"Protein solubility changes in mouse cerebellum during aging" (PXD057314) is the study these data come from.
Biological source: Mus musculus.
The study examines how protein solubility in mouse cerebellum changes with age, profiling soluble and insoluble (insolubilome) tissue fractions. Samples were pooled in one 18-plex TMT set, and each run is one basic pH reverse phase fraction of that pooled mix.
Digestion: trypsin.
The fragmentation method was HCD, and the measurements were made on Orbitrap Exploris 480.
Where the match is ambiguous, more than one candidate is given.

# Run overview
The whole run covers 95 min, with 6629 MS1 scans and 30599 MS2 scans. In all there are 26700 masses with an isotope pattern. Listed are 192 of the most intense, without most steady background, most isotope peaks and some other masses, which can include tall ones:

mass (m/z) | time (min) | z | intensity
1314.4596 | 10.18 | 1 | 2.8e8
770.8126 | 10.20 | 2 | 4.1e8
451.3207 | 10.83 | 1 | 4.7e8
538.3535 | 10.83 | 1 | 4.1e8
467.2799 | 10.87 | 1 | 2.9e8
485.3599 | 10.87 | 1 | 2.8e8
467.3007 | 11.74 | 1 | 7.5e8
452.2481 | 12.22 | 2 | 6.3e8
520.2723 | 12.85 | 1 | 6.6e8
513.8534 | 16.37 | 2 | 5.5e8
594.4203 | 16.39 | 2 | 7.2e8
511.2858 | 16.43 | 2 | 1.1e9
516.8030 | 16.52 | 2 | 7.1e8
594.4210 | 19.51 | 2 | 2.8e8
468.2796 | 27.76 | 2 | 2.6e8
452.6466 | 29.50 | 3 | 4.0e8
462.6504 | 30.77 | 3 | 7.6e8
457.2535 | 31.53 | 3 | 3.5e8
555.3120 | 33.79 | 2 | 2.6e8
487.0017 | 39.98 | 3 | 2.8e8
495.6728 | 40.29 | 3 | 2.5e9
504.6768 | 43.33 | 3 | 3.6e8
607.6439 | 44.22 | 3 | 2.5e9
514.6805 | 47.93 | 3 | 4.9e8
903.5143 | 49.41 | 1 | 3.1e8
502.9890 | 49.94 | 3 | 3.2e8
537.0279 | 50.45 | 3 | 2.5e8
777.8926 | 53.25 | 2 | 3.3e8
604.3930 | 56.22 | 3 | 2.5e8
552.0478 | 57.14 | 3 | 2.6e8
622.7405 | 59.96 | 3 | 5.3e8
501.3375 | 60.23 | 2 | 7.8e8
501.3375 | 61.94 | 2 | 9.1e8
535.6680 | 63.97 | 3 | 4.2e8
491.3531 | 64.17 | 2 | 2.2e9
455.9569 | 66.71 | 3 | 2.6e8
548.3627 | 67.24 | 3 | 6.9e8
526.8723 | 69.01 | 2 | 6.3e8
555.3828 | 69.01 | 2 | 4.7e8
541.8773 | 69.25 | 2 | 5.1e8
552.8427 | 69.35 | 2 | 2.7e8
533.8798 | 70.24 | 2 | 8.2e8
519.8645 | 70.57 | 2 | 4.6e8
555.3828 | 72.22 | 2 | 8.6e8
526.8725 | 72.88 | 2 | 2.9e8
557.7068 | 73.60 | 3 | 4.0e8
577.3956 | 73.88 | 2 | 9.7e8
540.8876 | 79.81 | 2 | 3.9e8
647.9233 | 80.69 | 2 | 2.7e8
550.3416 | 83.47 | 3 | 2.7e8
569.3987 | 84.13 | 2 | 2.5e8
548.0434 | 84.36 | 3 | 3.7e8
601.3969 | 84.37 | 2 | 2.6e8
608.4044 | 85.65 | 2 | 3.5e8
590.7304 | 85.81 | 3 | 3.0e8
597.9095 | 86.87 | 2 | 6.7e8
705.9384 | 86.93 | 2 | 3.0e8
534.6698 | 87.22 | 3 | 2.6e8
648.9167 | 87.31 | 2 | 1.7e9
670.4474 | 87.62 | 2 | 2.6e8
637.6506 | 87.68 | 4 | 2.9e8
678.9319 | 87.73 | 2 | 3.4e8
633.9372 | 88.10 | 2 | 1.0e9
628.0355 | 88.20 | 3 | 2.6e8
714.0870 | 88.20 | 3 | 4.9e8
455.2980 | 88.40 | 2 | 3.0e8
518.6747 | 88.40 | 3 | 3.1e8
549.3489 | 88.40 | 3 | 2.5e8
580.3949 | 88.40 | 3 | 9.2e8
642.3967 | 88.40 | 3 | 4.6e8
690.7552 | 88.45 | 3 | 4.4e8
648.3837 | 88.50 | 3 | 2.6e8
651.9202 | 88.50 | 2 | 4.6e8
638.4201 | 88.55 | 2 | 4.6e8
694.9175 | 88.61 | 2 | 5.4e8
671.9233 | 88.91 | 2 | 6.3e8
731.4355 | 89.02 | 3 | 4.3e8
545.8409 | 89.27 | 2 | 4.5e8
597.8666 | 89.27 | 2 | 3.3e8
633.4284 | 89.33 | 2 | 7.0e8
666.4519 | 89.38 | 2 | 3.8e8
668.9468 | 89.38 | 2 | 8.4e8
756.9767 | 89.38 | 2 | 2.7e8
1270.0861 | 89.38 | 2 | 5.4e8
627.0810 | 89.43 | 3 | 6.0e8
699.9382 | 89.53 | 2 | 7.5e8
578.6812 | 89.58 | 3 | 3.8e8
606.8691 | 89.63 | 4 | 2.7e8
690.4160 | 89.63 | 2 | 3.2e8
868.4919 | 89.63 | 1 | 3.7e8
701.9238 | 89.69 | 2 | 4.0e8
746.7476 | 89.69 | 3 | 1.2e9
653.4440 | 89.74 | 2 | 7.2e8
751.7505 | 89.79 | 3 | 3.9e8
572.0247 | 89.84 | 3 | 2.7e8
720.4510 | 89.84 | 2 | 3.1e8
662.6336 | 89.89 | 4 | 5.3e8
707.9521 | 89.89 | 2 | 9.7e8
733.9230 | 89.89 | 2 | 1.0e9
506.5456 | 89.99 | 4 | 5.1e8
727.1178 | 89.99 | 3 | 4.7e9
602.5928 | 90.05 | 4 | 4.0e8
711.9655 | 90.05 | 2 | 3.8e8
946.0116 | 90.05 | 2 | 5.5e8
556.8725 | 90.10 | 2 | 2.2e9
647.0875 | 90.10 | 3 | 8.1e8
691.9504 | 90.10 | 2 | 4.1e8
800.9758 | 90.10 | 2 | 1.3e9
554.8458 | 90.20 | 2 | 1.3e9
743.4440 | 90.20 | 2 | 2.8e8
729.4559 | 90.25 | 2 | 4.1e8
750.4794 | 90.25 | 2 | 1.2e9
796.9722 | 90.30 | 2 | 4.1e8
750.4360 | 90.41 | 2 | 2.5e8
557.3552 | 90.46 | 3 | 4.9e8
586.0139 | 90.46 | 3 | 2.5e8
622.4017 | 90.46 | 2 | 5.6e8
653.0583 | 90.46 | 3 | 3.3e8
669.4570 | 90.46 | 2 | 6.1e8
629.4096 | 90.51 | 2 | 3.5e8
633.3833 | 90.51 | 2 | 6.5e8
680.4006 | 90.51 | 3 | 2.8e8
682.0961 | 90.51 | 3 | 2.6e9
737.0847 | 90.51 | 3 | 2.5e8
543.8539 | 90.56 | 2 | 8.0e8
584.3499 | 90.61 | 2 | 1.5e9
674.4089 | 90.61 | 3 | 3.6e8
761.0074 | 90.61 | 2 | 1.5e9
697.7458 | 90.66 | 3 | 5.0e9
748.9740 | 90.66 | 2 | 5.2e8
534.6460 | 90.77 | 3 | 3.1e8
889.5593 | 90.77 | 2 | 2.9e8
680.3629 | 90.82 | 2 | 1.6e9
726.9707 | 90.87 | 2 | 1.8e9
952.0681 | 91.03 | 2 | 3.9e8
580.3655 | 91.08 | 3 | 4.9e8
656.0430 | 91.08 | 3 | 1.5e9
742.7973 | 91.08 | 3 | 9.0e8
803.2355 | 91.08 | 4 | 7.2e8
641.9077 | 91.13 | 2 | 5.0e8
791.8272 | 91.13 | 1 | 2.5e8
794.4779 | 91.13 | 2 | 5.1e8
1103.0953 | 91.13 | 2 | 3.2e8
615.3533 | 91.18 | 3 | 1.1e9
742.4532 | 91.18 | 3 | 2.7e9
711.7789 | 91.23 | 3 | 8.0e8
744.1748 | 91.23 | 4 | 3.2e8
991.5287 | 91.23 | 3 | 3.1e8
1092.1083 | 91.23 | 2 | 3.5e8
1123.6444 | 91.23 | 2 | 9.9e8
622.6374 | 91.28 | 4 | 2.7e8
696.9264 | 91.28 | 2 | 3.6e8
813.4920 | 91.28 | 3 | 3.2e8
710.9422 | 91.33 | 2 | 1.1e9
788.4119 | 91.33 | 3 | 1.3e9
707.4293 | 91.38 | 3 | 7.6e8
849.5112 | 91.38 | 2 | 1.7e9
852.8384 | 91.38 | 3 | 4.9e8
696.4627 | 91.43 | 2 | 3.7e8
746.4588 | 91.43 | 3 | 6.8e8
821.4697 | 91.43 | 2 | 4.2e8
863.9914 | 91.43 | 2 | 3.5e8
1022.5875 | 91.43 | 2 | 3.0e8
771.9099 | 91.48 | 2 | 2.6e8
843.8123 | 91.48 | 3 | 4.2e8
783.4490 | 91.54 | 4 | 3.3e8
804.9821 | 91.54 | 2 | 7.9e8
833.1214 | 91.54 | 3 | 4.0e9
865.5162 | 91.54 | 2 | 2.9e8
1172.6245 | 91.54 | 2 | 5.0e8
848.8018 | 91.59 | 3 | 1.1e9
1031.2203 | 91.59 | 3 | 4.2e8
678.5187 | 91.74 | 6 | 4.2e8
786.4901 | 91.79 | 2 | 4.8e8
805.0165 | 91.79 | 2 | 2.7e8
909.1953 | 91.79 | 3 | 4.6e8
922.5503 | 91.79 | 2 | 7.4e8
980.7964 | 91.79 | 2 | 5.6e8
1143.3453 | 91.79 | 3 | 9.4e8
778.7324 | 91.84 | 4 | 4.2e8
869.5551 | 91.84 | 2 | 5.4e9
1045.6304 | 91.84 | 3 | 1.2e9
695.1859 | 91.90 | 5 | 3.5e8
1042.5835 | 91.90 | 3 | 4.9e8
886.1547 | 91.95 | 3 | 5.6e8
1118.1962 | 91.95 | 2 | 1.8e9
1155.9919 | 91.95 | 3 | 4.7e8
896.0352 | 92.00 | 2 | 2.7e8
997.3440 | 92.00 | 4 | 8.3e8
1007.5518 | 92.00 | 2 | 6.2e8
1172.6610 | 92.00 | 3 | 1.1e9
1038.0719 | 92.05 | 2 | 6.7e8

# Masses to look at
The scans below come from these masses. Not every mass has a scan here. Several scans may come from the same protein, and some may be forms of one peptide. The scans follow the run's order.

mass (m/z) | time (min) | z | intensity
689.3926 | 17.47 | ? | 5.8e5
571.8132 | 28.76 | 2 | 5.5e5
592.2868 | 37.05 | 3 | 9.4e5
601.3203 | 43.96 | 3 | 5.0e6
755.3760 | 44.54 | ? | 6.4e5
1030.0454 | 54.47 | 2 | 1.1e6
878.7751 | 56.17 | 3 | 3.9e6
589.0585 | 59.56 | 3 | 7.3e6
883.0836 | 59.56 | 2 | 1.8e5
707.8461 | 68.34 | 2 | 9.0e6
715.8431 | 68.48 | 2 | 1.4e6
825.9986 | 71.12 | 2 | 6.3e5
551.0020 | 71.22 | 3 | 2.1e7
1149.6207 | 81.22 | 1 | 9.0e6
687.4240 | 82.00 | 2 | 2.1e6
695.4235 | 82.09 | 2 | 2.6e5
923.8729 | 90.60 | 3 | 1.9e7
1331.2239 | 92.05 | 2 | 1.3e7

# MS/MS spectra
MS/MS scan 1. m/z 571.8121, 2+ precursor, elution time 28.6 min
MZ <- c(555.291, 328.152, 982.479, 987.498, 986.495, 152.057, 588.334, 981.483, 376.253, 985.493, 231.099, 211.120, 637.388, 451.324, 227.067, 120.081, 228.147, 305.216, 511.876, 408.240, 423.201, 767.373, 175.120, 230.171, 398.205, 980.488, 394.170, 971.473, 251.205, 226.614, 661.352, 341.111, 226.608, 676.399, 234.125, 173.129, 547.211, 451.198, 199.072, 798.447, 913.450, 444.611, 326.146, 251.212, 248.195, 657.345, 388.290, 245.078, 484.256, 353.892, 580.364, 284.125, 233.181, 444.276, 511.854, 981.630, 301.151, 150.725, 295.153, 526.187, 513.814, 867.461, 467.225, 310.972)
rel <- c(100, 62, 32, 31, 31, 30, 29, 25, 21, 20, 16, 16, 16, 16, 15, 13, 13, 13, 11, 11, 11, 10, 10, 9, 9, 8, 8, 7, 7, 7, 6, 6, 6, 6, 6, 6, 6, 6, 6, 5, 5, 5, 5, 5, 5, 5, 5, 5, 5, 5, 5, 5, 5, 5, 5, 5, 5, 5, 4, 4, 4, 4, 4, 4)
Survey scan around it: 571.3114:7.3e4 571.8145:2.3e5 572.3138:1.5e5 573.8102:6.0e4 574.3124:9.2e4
Match: (+304.21)-APDARPPD (95%)
Peak annotations:
y_5	555.29
y_3	328.15
b_3	588.33
b_1	376.25
y_2	231.10
whole tag	305.22
b_5++	408.24
y_7	767.37
b_5-NH3	798.45
y_4	484.26
int(PDA)	284.13
y_4-NH3	467.23

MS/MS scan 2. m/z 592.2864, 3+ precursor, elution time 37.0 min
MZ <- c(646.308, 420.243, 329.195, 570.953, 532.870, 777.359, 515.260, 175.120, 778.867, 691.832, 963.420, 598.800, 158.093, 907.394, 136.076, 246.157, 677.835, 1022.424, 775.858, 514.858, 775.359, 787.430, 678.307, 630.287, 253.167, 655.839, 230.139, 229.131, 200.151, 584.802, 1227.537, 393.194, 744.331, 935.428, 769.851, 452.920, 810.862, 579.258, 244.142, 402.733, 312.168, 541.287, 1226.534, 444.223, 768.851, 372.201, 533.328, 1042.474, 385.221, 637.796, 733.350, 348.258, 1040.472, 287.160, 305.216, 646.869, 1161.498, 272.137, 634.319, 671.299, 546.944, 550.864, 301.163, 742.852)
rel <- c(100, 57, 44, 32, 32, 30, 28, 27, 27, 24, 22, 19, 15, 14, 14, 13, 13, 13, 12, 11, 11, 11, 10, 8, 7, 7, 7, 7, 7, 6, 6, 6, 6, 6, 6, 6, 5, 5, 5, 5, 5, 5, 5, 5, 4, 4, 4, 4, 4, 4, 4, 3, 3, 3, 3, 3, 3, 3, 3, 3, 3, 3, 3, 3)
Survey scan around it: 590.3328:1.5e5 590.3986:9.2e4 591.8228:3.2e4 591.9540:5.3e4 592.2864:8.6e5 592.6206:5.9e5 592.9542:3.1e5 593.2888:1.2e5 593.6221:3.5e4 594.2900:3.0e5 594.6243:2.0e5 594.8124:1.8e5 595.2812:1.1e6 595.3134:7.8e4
Match: (+304.21)-DIRDYNDADM(+15.99)AR (99%)
Peak annotations:
y_11-CH4SO++	646.31
b_1	420.24
y_3-CH4SO	329.20
parent-CH4SO+++	570.95
y_5-CH4SO	515.26
y_1	175.12
b_9++	691.83
b_7++	598.80
y_1-NH3	158.09
y_8-CH4SO	907.39
imm. Y	136.08
y_2	246.16
y_9-CH4SO	1022.42
b_4-NH3	787.43
y_11++	678.31
y_6-CH4SO	630.29
y_2-NH3	229.13
y_3	393.19
y_7-CH4SO	744.33
y_5	579.26
b_4++	402.73
b_6++	541.29
y_4-CH4SO	444.22
b_2	533.33
int(IRD)	385.22
whole tag	305.22
b_8++	634.32

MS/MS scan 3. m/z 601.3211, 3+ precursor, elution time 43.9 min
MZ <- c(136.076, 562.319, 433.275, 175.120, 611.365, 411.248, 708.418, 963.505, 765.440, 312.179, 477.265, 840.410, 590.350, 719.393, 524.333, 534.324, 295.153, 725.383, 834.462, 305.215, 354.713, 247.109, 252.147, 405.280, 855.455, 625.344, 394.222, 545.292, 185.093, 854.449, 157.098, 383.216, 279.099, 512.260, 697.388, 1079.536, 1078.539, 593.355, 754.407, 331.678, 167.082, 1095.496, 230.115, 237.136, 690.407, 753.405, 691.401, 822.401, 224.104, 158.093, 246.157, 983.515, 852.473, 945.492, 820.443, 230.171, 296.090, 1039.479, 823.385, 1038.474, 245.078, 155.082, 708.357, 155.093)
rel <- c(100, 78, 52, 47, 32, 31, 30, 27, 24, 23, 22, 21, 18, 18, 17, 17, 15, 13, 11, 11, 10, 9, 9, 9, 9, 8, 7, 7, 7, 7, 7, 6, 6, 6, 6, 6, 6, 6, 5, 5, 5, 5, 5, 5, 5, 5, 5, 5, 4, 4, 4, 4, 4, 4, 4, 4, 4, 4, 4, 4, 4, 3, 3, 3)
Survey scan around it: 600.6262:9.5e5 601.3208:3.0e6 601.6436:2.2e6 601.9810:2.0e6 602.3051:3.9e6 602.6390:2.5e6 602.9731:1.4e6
Match: (+304.21)-GDLETQTQLEHAR (99%)
Peak annotations:
y_1	175.12
b_2	477.27
b_3	590.35
b_4	719.39
whole tag	305.22
y_5	625.34
y_7	854.45
y_3	383.22
y_4	512.26
y_6	753.41
a_4	691.40
y_1-NH3	158.09
y_2	246.16
b_5	820.44

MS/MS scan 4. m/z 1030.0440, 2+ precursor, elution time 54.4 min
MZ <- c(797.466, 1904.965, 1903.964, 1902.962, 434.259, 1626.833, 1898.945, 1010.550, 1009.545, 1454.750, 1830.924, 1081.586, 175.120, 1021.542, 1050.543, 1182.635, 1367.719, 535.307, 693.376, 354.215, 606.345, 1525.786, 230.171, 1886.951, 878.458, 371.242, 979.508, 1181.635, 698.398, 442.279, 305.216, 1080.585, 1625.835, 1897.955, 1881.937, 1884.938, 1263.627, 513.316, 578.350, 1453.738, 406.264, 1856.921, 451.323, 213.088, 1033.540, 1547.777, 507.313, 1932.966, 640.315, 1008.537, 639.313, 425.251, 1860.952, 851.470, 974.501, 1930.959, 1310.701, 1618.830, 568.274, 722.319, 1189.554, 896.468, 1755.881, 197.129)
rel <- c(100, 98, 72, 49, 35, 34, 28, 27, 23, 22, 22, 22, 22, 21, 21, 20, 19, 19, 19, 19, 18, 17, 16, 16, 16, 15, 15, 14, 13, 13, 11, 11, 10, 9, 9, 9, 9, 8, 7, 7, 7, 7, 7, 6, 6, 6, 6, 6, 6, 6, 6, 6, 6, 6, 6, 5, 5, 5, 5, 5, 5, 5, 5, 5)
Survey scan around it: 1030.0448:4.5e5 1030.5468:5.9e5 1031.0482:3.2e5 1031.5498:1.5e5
Match: (+304.21)-ETASGQTAPDVGQAAPVR (99%)
Peak annotations:
y_8	797.47
b_1	434.26
y_10 isotope	1010.55
y_10	1009.55
y_1	175.12
b_8	1050.54
y_12 isotope	1182.64
b_2	535.31
b_4	693.38
y_3-NH3	354.22
b_3	606.35
b_6	878.46
y_3	371.24
b_7	979.51
y_12	1181.64
y_7	698.40
y_4	442.28
whole tag	305.22
y_11	1080.59
y_17	1625.84
y_5	513.32
a_3	578.35
y_15	1453.74
a_1	406.26
int(PD)	213.09
a_2	507.31
y_4-NH3	425.25
int(PDVGQA)	568.27
int(PV)	197.13

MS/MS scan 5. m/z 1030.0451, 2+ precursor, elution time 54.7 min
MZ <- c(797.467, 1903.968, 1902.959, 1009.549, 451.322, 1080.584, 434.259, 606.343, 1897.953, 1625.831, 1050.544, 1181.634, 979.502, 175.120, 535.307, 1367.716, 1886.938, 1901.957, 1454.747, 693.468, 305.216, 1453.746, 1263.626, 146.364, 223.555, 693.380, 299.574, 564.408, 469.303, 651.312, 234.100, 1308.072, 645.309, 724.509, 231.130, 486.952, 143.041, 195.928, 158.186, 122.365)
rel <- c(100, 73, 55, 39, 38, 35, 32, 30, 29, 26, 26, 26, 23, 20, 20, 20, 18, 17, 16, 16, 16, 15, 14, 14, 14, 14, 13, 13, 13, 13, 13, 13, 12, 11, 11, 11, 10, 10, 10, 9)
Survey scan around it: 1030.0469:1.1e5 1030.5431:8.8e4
Same precursor as scan 4 and at about the same time. The peaks in common include scan 4's b_8, y_1, y_8, y_10, y_11, y_12, y_15 and y_17.
Match: (+304.21)-ETASGQTAPDVGQAAPVR (99%)
Peak annotations:
y_8	797.47
y_10	1009.55
y_11	1080.58
b_1	434.26
b_3	606.34
y_17	1625.83
b_8	1050.54
y_12	1181.63
b_7	979.50
y_1	175.12
b_2	535.31
y_15 isotope	1454.75
whole tag	305.22
y_15	1453.75
b_4	693.38

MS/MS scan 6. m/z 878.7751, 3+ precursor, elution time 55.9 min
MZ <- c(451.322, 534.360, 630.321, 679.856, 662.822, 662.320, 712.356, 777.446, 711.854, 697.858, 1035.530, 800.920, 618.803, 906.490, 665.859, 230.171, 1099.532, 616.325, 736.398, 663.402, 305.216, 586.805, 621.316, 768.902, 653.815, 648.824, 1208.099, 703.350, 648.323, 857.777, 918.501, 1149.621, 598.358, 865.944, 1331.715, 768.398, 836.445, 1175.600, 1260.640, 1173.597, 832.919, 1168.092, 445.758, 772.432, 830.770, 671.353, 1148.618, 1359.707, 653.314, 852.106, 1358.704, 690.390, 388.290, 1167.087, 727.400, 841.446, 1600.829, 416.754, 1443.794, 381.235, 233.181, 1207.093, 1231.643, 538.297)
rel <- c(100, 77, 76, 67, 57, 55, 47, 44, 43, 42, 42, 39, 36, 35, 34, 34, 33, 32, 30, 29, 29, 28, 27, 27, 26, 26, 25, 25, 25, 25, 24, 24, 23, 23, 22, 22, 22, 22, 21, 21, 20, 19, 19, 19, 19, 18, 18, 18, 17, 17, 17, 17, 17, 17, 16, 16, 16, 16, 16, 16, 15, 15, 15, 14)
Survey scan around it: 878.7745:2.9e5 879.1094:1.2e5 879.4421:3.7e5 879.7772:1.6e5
Match: (+304.21)-NRDVEM(+15.99)GNSVIEENEM(+15.99)K(+304.21) (99%)
Peak annotations:
y_1	451.32
y_2-CH4SO	534.36
b_9++ isotope	662.82
b_9++	662.32
b_10++ isotope	712.36
y_4-CH4SO	777.45
b_10++	711.85
y_6-CH4SO	1035.53
b_8++	618.80
y_5-CH4SO	906.49
y_6	1099.53
y_3-CH4SO	663.40
whole tag	305.22
b_11++ isotope	768.90
b_9-H2O++ isotope	653.82
b_5	918.50
y_7-CH4SO isotope	1149.62
y_2	598.36
b_11++	768.40
b_12++	832.92
b_4-NH3	772.43
y_7-CH4SO	1148.62
b_10-CH4SO isotope	1359.71
b_9-H2O++	653.31
b_10-CH4SO	1358.70
b_3	690.39
y_3	727.40
y_4	841.45
b_12-CH4SO	1600.83

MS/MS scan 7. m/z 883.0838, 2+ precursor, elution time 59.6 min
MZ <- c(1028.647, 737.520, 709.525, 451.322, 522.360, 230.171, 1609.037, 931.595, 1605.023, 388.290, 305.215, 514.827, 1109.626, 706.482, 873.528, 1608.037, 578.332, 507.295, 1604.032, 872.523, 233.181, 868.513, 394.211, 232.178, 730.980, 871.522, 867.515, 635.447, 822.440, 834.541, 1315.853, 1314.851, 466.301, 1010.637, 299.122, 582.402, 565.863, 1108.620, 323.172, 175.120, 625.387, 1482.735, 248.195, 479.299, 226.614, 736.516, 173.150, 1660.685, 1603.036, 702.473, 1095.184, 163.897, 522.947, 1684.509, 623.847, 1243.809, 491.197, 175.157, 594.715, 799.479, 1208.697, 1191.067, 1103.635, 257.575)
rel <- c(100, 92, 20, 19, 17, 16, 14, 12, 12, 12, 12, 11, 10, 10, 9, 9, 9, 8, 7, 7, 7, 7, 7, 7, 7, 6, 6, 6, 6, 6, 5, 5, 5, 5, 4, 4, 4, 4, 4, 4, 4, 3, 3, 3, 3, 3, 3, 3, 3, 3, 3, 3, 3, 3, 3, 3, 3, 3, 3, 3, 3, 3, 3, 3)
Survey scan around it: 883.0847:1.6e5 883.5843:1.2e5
Match: (+304.21)-K(+304.21)PPQALAK(+304.21) (99%)
Peak annotations:
y_7	1028.65
b_1	737.52
a_1	709.53
y_1	451.32
y_2	522.36
y_6	931.60
whole tag	305.22
y_7++	514.83
y_4	706.48
int(PPQALA)	578.33
int(PPQAL)	507.30
int(PPQA)	394.21
y_3	635.45
y_5	834.54
b_7 isotope	1315.85
b_7	1314.85
y_6++	466.30
b_5++	565.86
int(PPQ)	323.17
b_6	1243.81

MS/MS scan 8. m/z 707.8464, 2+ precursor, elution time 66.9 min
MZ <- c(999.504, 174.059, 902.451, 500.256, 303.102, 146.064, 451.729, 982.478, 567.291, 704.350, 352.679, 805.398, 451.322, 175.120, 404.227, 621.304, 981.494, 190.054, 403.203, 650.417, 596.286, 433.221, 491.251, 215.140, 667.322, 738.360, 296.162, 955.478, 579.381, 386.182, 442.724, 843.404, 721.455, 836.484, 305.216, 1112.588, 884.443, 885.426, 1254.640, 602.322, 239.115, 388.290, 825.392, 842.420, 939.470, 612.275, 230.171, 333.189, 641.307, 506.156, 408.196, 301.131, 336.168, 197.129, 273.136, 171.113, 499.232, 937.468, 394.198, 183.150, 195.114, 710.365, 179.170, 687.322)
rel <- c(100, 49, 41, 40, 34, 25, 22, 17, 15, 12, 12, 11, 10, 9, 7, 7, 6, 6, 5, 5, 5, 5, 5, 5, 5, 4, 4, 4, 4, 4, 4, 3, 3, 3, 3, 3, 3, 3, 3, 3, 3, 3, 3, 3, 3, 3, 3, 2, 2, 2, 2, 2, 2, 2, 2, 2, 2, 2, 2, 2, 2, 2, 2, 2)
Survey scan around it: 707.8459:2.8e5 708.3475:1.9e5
Match: (+42.01)-MEIPPTHYAASR (99%)
Peak annotations:
y_9	999.50
b_1	174.06
y_8	902.45
y_9++	500.26
b_2	303.10
a_1	146.06
y_8++	451.73
y_9-NH3	982.48
y_5	567.29
y_6	704.35
y_6++	352.68
y_7	805.40
y_1	175.12
y_4	404.23
y_9-H2O	981.49
y_7++	403.20
int(PPTHY)	596.29
int(PPTH)	433.22
y_9-H2O++	491.25
int(PPTHYA)	667.32
int(PPT)	296.16
y_8-H2O++	442.72
y_10	1112.59
y_8-H2O	884.44
y_8-NH3	885.43
int(TH)	239.12
y_3	333.19
int(PTHYAA)	641.31
int(HY)	301.13
int(PTH)	336.17
int(HY-CO)	273.14
int(PTHY)	499.23
y_7-H2O++	394.20
int(PP)	195.11
y_6-NH3	687.32

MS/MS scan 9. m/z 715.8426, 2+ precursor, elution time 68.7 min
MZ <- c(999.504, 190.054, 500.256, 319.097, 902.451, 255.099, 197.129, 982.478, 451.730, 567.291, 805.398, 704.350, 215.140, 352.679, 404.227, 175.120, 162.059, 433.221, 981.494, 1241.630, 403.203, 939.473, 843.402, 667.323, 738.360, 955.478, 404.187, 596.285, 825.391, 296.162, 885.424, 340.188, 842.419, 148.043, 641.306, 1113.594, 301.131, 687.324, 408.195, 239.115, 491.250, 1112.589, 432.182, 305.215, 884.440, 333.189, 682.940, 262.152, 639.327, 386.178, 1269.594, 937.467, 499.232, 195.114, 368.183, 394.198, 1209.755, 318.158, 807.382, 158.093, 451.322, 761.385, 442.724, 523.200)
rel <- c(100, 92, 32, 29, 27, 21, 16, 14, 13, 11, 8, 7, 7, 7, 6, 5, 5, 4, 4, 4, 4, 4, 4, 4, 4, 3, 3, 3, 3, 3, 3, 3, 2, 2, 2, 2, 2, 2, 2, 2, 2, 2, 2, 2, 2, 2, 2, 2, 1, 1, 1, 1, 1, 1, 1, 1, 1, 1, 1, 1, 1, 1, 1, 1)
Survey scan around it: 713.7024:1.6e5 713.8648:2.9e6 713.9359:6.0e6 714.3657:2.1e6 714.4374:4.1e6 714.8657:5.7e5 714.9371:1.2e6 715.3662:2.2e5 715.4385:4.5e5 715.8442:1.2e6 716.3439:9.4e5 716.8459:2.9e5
Relative to scan 8, this peptide measures about 15.99 Da heavier. Recurring here: that scan's y_6++, y_7, y_7++, y_8, y_8++, y_9, y_9++ and y_10. Shifted by that mass: that scan's b_1 to 190.05, b_2 to 319.10.
Match: (+42.01)-M(+15.99)EIPPTHYAASR (99%)
Peak annotations:
y_9	999.50
b_1	190.05
y_9++	500.26
b_2	319.10
y_8	902.45
b_2-CH4SO	255.10
y_9-NH3	982.48
y_8++	451.73
y_5	567.29
y_7	805.40
y_6	704.35
y_6++	352.68
y_4	404.23
y_1	175.12
a_1	162.06
int(PPTH)	433.22
y_9-H2O	981.49
y_11	1241.63
y_7++	403.20
int(PPTHYA)	667.32
a_3	404.19
int(PPTHY)	596.29
int(PPT)	296.16
y_8-NH3	885.42
int(EIP)	340.19
int(PTHYAA)	641.31
y_10 isotope	1113.59
int(HY)	301.13
y_6-NH3	687.32
int(TH)	239.12
y_9-H2O++	491.25
y_10	1112.59
b_3	432.18
y_8-H2O	884.44
y_3	333.19
y_2	262.15
int(PTHY)	499.23
int(PP)	195.11
b_3-CH4SO	368.18
y_7-H2O++	394.20
y_1-NH3	158.09
y_8-H2O++	442.72

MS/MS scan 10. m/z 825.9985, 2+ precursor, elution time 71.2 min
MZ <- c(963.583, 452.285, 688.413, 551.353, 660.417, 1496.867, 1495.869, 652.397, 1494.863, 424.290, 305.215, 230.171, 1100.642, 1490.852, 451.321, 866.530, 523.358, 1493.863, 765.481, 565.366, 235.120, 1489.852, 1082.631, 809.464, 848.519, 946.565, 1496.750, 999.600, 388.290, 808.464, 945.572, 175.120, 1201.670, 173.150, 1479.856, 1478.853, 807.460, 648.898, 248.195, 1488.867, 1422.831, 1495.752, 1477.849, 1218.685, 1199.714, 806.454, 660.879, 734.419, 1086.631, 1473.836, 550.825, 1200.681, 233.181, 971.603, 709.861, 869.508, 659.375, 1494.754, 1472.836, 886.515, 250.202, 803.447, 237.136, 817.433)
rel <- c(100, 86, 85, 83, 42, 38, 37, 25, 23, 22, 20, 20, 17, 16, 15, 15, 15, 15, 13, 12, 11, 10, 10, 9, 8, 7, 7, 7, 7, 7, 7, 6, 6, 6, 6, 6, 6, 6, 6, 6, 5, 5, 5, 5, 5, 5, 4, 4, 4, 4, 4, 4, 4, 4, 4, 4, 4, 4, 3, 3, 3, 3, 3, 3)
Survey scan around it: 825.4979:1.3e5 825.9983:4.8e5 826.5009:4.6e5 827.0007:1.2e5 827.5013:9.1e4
Match: (+304.21)-FVHPTLSNK(+304.21) (99%)
Peak annotations:
y_6	963.58
b_1	452.29
b_3	688.41
b_2	551.35
a_3	660.42
y_3	652.40
a_1	424.29
whole tag	305.22
y_7	1100.64
y_1	451.32
y_5	866.53
a_2	523.36
y_4	765.48
y_2	565.37
int(HP)	235.12
y_7-H2O	1082.63
y_5-H2O	848.52
y_6-NH3	946.57
b_6	999.60
y_6-H2O	945.57
y_8	1199.71
b_7	1086.63
y_7++	550.83
b_8	1200.68
a_6	971.60
b_5	886.52
int(VH)	237.14

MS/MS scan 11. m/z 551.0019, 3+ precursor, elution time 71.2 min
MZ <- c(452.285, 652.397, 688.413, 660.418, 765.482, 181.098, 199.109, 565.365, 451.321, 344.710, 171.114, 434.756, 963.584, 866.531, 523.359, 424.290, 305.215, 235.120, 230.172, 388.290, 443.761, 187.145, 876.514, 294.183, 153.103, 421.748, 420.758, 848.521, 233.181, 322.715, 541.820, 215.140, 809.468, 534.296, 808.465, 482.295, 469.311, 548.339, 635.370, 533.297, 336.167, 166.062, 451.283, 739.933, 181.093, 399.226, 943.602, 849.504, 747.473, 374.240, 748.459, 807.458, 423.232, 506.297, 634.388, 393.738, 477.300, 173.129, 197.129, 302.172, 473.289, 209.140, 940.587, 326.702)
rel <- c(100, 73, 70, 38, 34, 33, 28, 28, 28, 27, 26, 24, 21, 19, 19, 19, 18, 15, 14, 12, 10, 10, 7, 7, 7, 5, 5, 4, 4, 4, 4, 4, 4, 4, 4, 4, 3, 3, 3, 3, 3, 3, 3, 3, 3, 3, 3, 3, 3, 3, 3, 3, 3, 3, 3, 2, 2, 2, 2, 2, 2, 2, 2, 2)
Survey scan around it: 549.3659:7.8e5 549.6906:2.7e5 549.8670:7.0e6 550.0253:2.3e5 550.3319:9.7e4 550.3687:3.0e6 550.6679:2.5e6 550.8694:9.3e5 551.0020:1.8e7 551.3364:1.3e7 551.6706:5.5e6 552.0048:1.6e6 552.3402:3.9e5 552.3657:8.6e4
Same neutral mass as scan 10, in a different charge state and at about the same time. The peaks in common include scan 10's b_1, b_3, y_1, y_2, y_3, y_4, y_5 and y_6.
Match: (+304.21)-FVHPTLSNK(+304.21) (99%)
Peak annotations:
b_1	452.29
y_3	652.40
b_3	688.41
a_3	660.42
y_4	765.48
int(PT-H2O)	181.10
int(PT)	199.11
y_2	565.37
y_1	451.32
b_3++	344.71
int(PT-CO)	171.11
b_5-H2O++	434.76
y_6	963.58
y_5	866.53
a_2	523.36
a_1	424.29
whole tag	305.22
int(HP)	235.12
b_5++	443.76
int(TL-CO)	187.15
y_5-H2O	848.52
y_7-H2O++	541.82
int(TL)	215.14
y_6++	482.30
y_2-NH3	548.34
y_3-NH3	635.37
int(HPT)	336.17
int(PTLS)	399.23
y_5-NH3	849.50
y_4-H2O	747.47
y_4-H2O++	374.24
y_4-NH3	748.46
y_3-H2O	634.39
int(TL-H2O)	197.13
int(TLS)	302.17
y_6-H2O++	473.29
y_3++	326.70

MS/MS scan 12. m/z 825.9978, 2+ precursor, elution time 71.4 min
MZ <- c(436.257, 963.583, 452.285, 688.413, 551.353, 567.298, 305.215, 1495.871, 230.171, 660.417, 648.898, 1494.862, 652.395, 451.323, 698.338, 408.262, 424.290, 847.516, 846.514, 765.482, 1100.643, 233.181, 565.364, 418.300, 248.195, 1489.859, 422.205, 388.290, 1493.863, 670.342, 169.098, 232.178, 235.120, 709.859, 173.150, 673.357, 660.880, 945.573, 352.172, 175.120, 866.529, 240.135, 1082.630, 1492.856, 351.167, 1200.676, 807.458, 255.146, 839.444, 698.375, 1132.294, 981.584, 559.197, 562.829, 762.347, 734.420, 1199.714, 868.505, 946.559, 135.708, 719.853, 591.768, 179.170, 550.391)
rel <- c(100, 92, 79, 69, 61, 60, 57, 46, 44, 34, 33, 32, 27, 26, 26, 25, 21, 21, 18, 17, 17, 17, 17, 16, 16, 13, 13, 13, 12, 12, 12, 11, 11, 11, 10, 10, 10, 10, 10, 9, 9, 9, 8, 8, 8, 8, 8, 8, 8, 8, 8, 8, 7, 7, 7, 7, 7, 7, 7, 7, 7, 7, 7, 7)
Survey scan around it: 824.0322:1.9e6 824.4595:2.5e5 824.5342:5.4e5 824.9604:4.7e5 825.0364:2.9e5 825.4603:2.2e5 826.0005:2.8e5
The same precursor as scan 10 and at about the same time. Recurring here: scan 10's y_1, y_2, y_3, y_4, y_5, y_6, y_7 and y_8.
Match: (+304.21)-FVHPTLSNK(+304.21) (99%)
Peak annotations:
y_6	963.58
b_1	452.29
b_3	688.41
b_2	551.35
whole tag	305.22
a_3	660.42
y_3	652.40
y_1	451.32
a_1	424.29
y_4	765.48
y_7	1100.64
y_2	565.36
y_6-H2O	945.57
y_5	866.53
y_7-H2O	1082.63
b_8	1200.68
b_6-H2O	981.58
y_8	1199.71
b_5-H2O	868.51
y_6-NH3	946.56

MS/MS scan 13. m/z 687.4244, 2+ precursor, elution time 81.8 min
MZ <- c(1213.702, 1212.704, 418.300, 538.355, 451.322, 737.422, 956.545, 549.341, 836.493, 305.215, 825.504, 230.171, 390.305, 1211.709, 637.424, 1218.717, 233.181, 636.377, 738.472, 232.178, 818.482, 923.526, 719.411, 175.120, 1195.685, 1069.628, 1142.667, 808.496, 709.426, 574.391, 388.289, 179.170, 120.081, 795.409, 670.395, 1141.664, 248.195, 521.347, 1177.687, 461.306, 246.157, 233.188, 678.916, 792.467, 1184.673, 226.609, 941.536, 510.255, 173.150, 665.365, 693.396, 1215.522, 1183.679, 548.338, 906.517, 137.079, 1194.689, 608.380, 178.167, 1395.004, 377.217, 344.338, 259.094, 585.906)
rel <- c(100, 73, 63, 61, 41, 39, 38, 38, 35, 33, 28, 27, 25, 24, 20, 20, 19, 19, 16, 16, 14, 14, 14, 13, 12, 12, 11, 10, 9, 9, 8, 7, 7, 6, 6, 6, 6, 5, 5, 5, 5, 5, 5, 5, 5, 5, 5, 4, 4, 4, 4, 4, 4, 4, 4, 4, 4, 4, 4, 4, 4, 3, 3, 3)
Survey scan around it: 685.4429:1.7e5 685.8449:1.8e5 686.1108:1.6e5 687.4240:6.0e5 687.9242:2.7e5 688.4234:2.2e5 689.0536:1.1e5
Match: (+304.21)-LMSTVSK(+304.21) (99%)
Peak annotations:
b_1	418.30
y_2	538.36
y_1	451.32
b_4	737.42
y_6	956.55
b_2	549.34
b_5	836.49
whole tag	305.22
y_5	825.50
a_1	390.31
y_3	637.42
b_3	636.38
y_4	738.47
b_5-H2O	818.48
b_6	923.53
b_4-H2O	719.41
a_5	808.50
a_4	709.43
a_2	521.35
parent-NH3++	678.92
a_3	608.38

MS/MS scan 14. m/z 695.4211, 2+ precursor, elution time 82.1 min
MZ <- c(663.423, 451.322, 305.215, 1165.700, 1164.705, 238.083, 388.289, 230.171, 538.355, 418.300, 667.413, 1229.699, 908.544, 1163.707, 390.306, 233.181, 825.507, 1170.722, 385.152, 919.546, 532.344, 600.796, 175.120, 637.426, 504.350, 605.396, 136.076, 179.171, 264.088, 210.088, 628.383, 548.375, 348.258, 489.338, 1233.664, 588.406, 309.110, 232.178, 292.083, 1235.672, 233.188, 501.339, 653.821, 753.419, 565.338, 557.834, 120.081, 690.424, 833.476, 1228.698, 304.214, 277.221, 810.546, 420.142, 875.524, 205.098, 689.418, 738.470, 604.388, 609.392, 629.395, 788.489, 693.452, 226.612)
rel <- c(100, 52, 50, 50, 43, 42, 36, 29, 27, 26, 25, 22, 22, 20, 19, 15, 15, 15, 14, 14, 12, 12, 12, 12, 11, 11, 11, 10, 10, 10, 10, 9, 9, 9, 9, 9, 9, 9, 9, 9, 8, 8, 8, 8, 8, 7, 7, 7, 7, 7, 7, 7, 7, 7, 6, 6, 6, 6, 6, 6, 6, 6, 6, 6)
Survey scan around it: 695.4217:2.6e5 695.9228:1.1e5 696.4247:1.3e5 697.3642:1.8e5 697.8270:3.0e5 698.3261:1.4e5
Relative to scan 13, the neutral mass is about 15.99 Da heavier. Shared peaks include that scan's b_1, y_1, y_2, y_3, y_4 and y_5. Shifted by that mass: scan 13's b_2 to 565.34, b_4 to 753.42.
Match: (+304.21)-LM(+15.99)STVSK(+304.21) (99%)
Peak annotations:
parent-CH4SO++	663.42
y_1	451.32
whole tag	305.22
y_2	538.36
b_1	418.30
y_6-CH4SO	908.54
a_1	390.31
y_5	825.51
y_3	637.43
b_2-CH4SO	501.34
b_4	753.42
b_2	565.34
b_6-CH4SO	875.52
b_4-CH4SO	689.42
y_4	738.47
b_5-CH4SO	788.49

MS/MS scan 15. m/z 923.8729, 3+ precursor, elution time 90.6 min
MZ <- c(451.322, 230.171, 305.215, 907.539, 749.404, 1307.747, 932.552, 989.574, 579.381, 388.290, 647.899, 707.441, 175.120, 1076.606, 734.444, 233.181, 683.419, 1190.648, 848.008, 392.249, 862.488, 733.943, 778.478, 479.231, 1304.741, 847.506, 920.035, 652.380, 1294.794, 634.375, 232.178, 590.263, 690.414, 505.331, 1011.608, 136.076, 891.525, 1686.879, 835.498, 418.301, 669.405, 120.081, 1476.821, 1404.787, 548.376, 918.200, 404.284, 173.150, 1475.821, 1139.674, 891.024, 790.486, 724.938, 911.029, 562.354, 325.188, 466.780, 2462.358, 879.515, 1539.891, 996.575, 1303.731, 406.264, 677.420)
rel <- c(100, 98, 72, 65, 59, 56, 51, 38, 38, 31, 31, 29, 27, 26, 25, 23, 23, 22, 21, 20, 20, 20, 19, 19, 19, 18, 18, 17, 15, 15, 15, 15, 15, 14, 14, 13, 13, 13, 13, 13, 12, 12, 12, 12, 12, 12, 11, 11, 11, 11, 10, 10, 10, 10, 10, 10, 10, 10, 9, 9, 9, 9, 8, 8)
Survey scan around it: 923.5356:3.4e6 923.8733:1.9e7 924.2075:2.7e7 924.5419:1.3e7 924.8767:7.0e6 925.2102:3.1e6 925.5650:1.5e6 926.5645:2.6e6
Match: (+304.21)-SLEDLK(+304.21)ATLNSGPGAQQK(+304.21) (99%)
Peak annotations:
y_1	451.32
whole tag	305.22
b_4	749.40
y_6	932.55
y_7	989.57
y_2	579.38
b_6++	647.90
y_3	707.44
y_8	1076.61
b_8++ isotope	734.44
b_7++	683.42
y_9	1190.65
b_10++ isotope	848.01
b_1	392.25
b_5	862.49
b_8++	733.94
y_4	778.48
b_10++	847.51
b_6	1294.79
b_3	634.38
y_3-NH3	690.41
b_2	505.33
b_11++ isotope	891.53
y_5	835.50
y_12 isotope	1476.82
y_11	1404.79
parent-NH3+++	918.20
y_12	1475.82
b_11++	891.02
b_9++	790.49
b_8-H2O++	724.94
b_12-NH3++	911.03
y_2-NH3	562.35
y_6++	466.78
b_14++	996.58
y_10	1303.73

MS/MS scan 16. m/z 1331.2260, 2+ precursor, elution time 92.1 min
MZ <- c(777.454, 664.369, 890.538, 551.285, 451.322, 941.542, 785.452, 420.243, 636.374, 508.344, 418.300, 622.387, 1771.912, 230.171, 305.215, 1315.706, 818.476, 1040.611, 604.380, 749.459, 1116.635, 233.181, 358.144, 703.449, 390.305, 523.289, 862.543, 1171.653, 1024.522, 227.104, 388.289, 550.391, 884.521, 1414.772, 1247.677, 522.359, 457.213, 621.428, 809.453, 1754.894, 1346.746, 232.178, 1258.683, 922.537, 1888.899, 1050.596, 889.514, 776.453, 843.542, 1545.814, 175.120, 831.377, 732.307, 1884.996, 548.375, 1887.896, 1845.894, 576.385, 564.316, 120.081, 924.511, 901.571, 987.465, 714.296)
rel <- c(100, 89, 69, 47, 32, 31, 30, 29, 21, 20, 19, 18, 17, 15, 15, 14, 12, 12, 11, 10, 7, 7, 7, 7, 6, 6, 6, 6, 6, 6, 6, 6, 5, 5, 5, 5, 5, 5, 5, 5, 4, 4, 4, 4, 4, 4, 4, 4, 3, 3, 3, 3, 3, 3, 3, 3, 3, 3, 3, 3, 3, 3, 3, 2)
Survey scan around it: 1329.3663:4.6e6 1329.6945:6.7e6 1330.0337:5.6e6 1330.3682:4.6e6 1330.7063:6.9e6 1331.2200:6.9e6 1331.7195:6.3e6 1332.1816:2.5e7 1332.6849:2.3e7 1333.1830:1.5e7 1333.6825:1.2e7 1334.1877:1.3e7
Match: (+304.21)-DMIILPEMVGSMVGVYNGK(+304.21) (99%)
Peak annotations:
b_4	777.45
b_3	664.37
b_5	890.54
b_2	551.29
y_1	451.32
y_6	941.54
y_4	785.45
b_1	420.24
a_3	636.37
y_2	508.34
y_3	622.39
y_14	1771.91
whole tag	305.22
y_10	1315.71
y_7	1040.61
y_3-H2O	604.38
a_4	749.46
b_7	1116.64
int(PEM)	358.14
a_2	523.29
a_5	862.54
y_8	1171.65
int(PE)	227.10
y_5	884.52
y_11	1414.77
b_8	1247.68
int(PEMV)	457.21
y_14-NH3	1754.89
b_9	1346.75
y_9	1258.68
y_12	1545.81
y_15	1885.00
y_6-NH3	924.51

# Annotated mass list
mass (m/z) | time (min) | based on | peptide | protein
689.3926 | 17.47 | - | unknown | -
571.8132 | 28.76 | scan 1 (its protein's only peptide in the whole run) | (+304.21)-APDARPPD | Tmem51 (rests on one peptide)
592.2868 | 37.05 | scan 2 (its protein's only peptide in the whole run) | (+304.21)-DIRDYNDADM(+15.99)AR | Mesd (rests on one peptide)
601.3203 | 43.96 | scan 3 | (+304.21)-GDLETQTQLEHAR | Clip2
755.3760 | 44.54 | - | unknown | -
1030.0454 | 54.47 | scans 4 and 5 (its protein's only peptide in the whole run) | (+304.21)-ETASGQTAPDVGQAAPVR | Mtus2 (rests on one peptide)
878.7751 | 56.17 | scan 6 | (+304.21)-NRDVEM(+15.99)GNSVIEENEM(+15.99)K(+304.21) | Slc1a3
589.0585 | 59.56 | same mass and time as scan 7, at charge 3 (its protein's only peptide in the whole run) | (+304.21)-K(+304.21)PPQALAK(+304.21) | Rtkn (rests on one peptide)
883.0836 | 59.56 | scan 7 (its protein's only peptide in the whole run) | (+304.21)-K(+304.21)PPQALAK(+304.21) | Rtkn (rests on one peptide)
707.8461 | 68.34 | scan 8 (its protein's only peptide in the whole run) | (+42.01)-MEIPPTHYAASR | Lxn (rests on one peptide)
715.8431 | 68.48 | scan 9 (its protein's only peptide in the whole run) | (+42.01)-M(+15.99)EIPPTHYAASR | Lxn (rests on one peptide)
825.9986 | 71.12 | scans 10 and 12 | (+304.21)-FVHPTLSNK(+304.21) | Reep2
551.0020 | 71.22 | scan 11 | (+304.21)-FVHPTLSNK(+304.21) | Reep2
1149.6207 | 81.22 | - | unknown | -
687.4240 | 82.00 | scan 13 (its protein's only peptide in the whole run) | (+304.21)-LMSTVSK(+304.21) | Rrp15 (rests on one peptide)
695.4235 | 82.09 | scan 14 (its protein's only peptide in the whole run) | (+304.21)-LM(+15.99)STVSK(+304.21) | Rrp15 (rests on one peptide)
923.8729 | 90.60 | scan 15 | (+304.21)-SLEDLK(+304.21)ATLNSGPGAQQK(+304.21) | Clip2
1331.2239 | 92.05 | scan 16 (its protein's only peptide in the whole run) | (+304.21)-DMIILPEMVGSMVGVYNGK(+304.21) | Rps15 (rests on one peptide)

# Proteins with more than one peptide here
- Scans 3 and 15: 2 peptides of CAP-Gly domain-containing linker protein 2 (Clip2, Q9Z0H8). These scans cover residues 458-470 and 628-645 of its 1047 residues.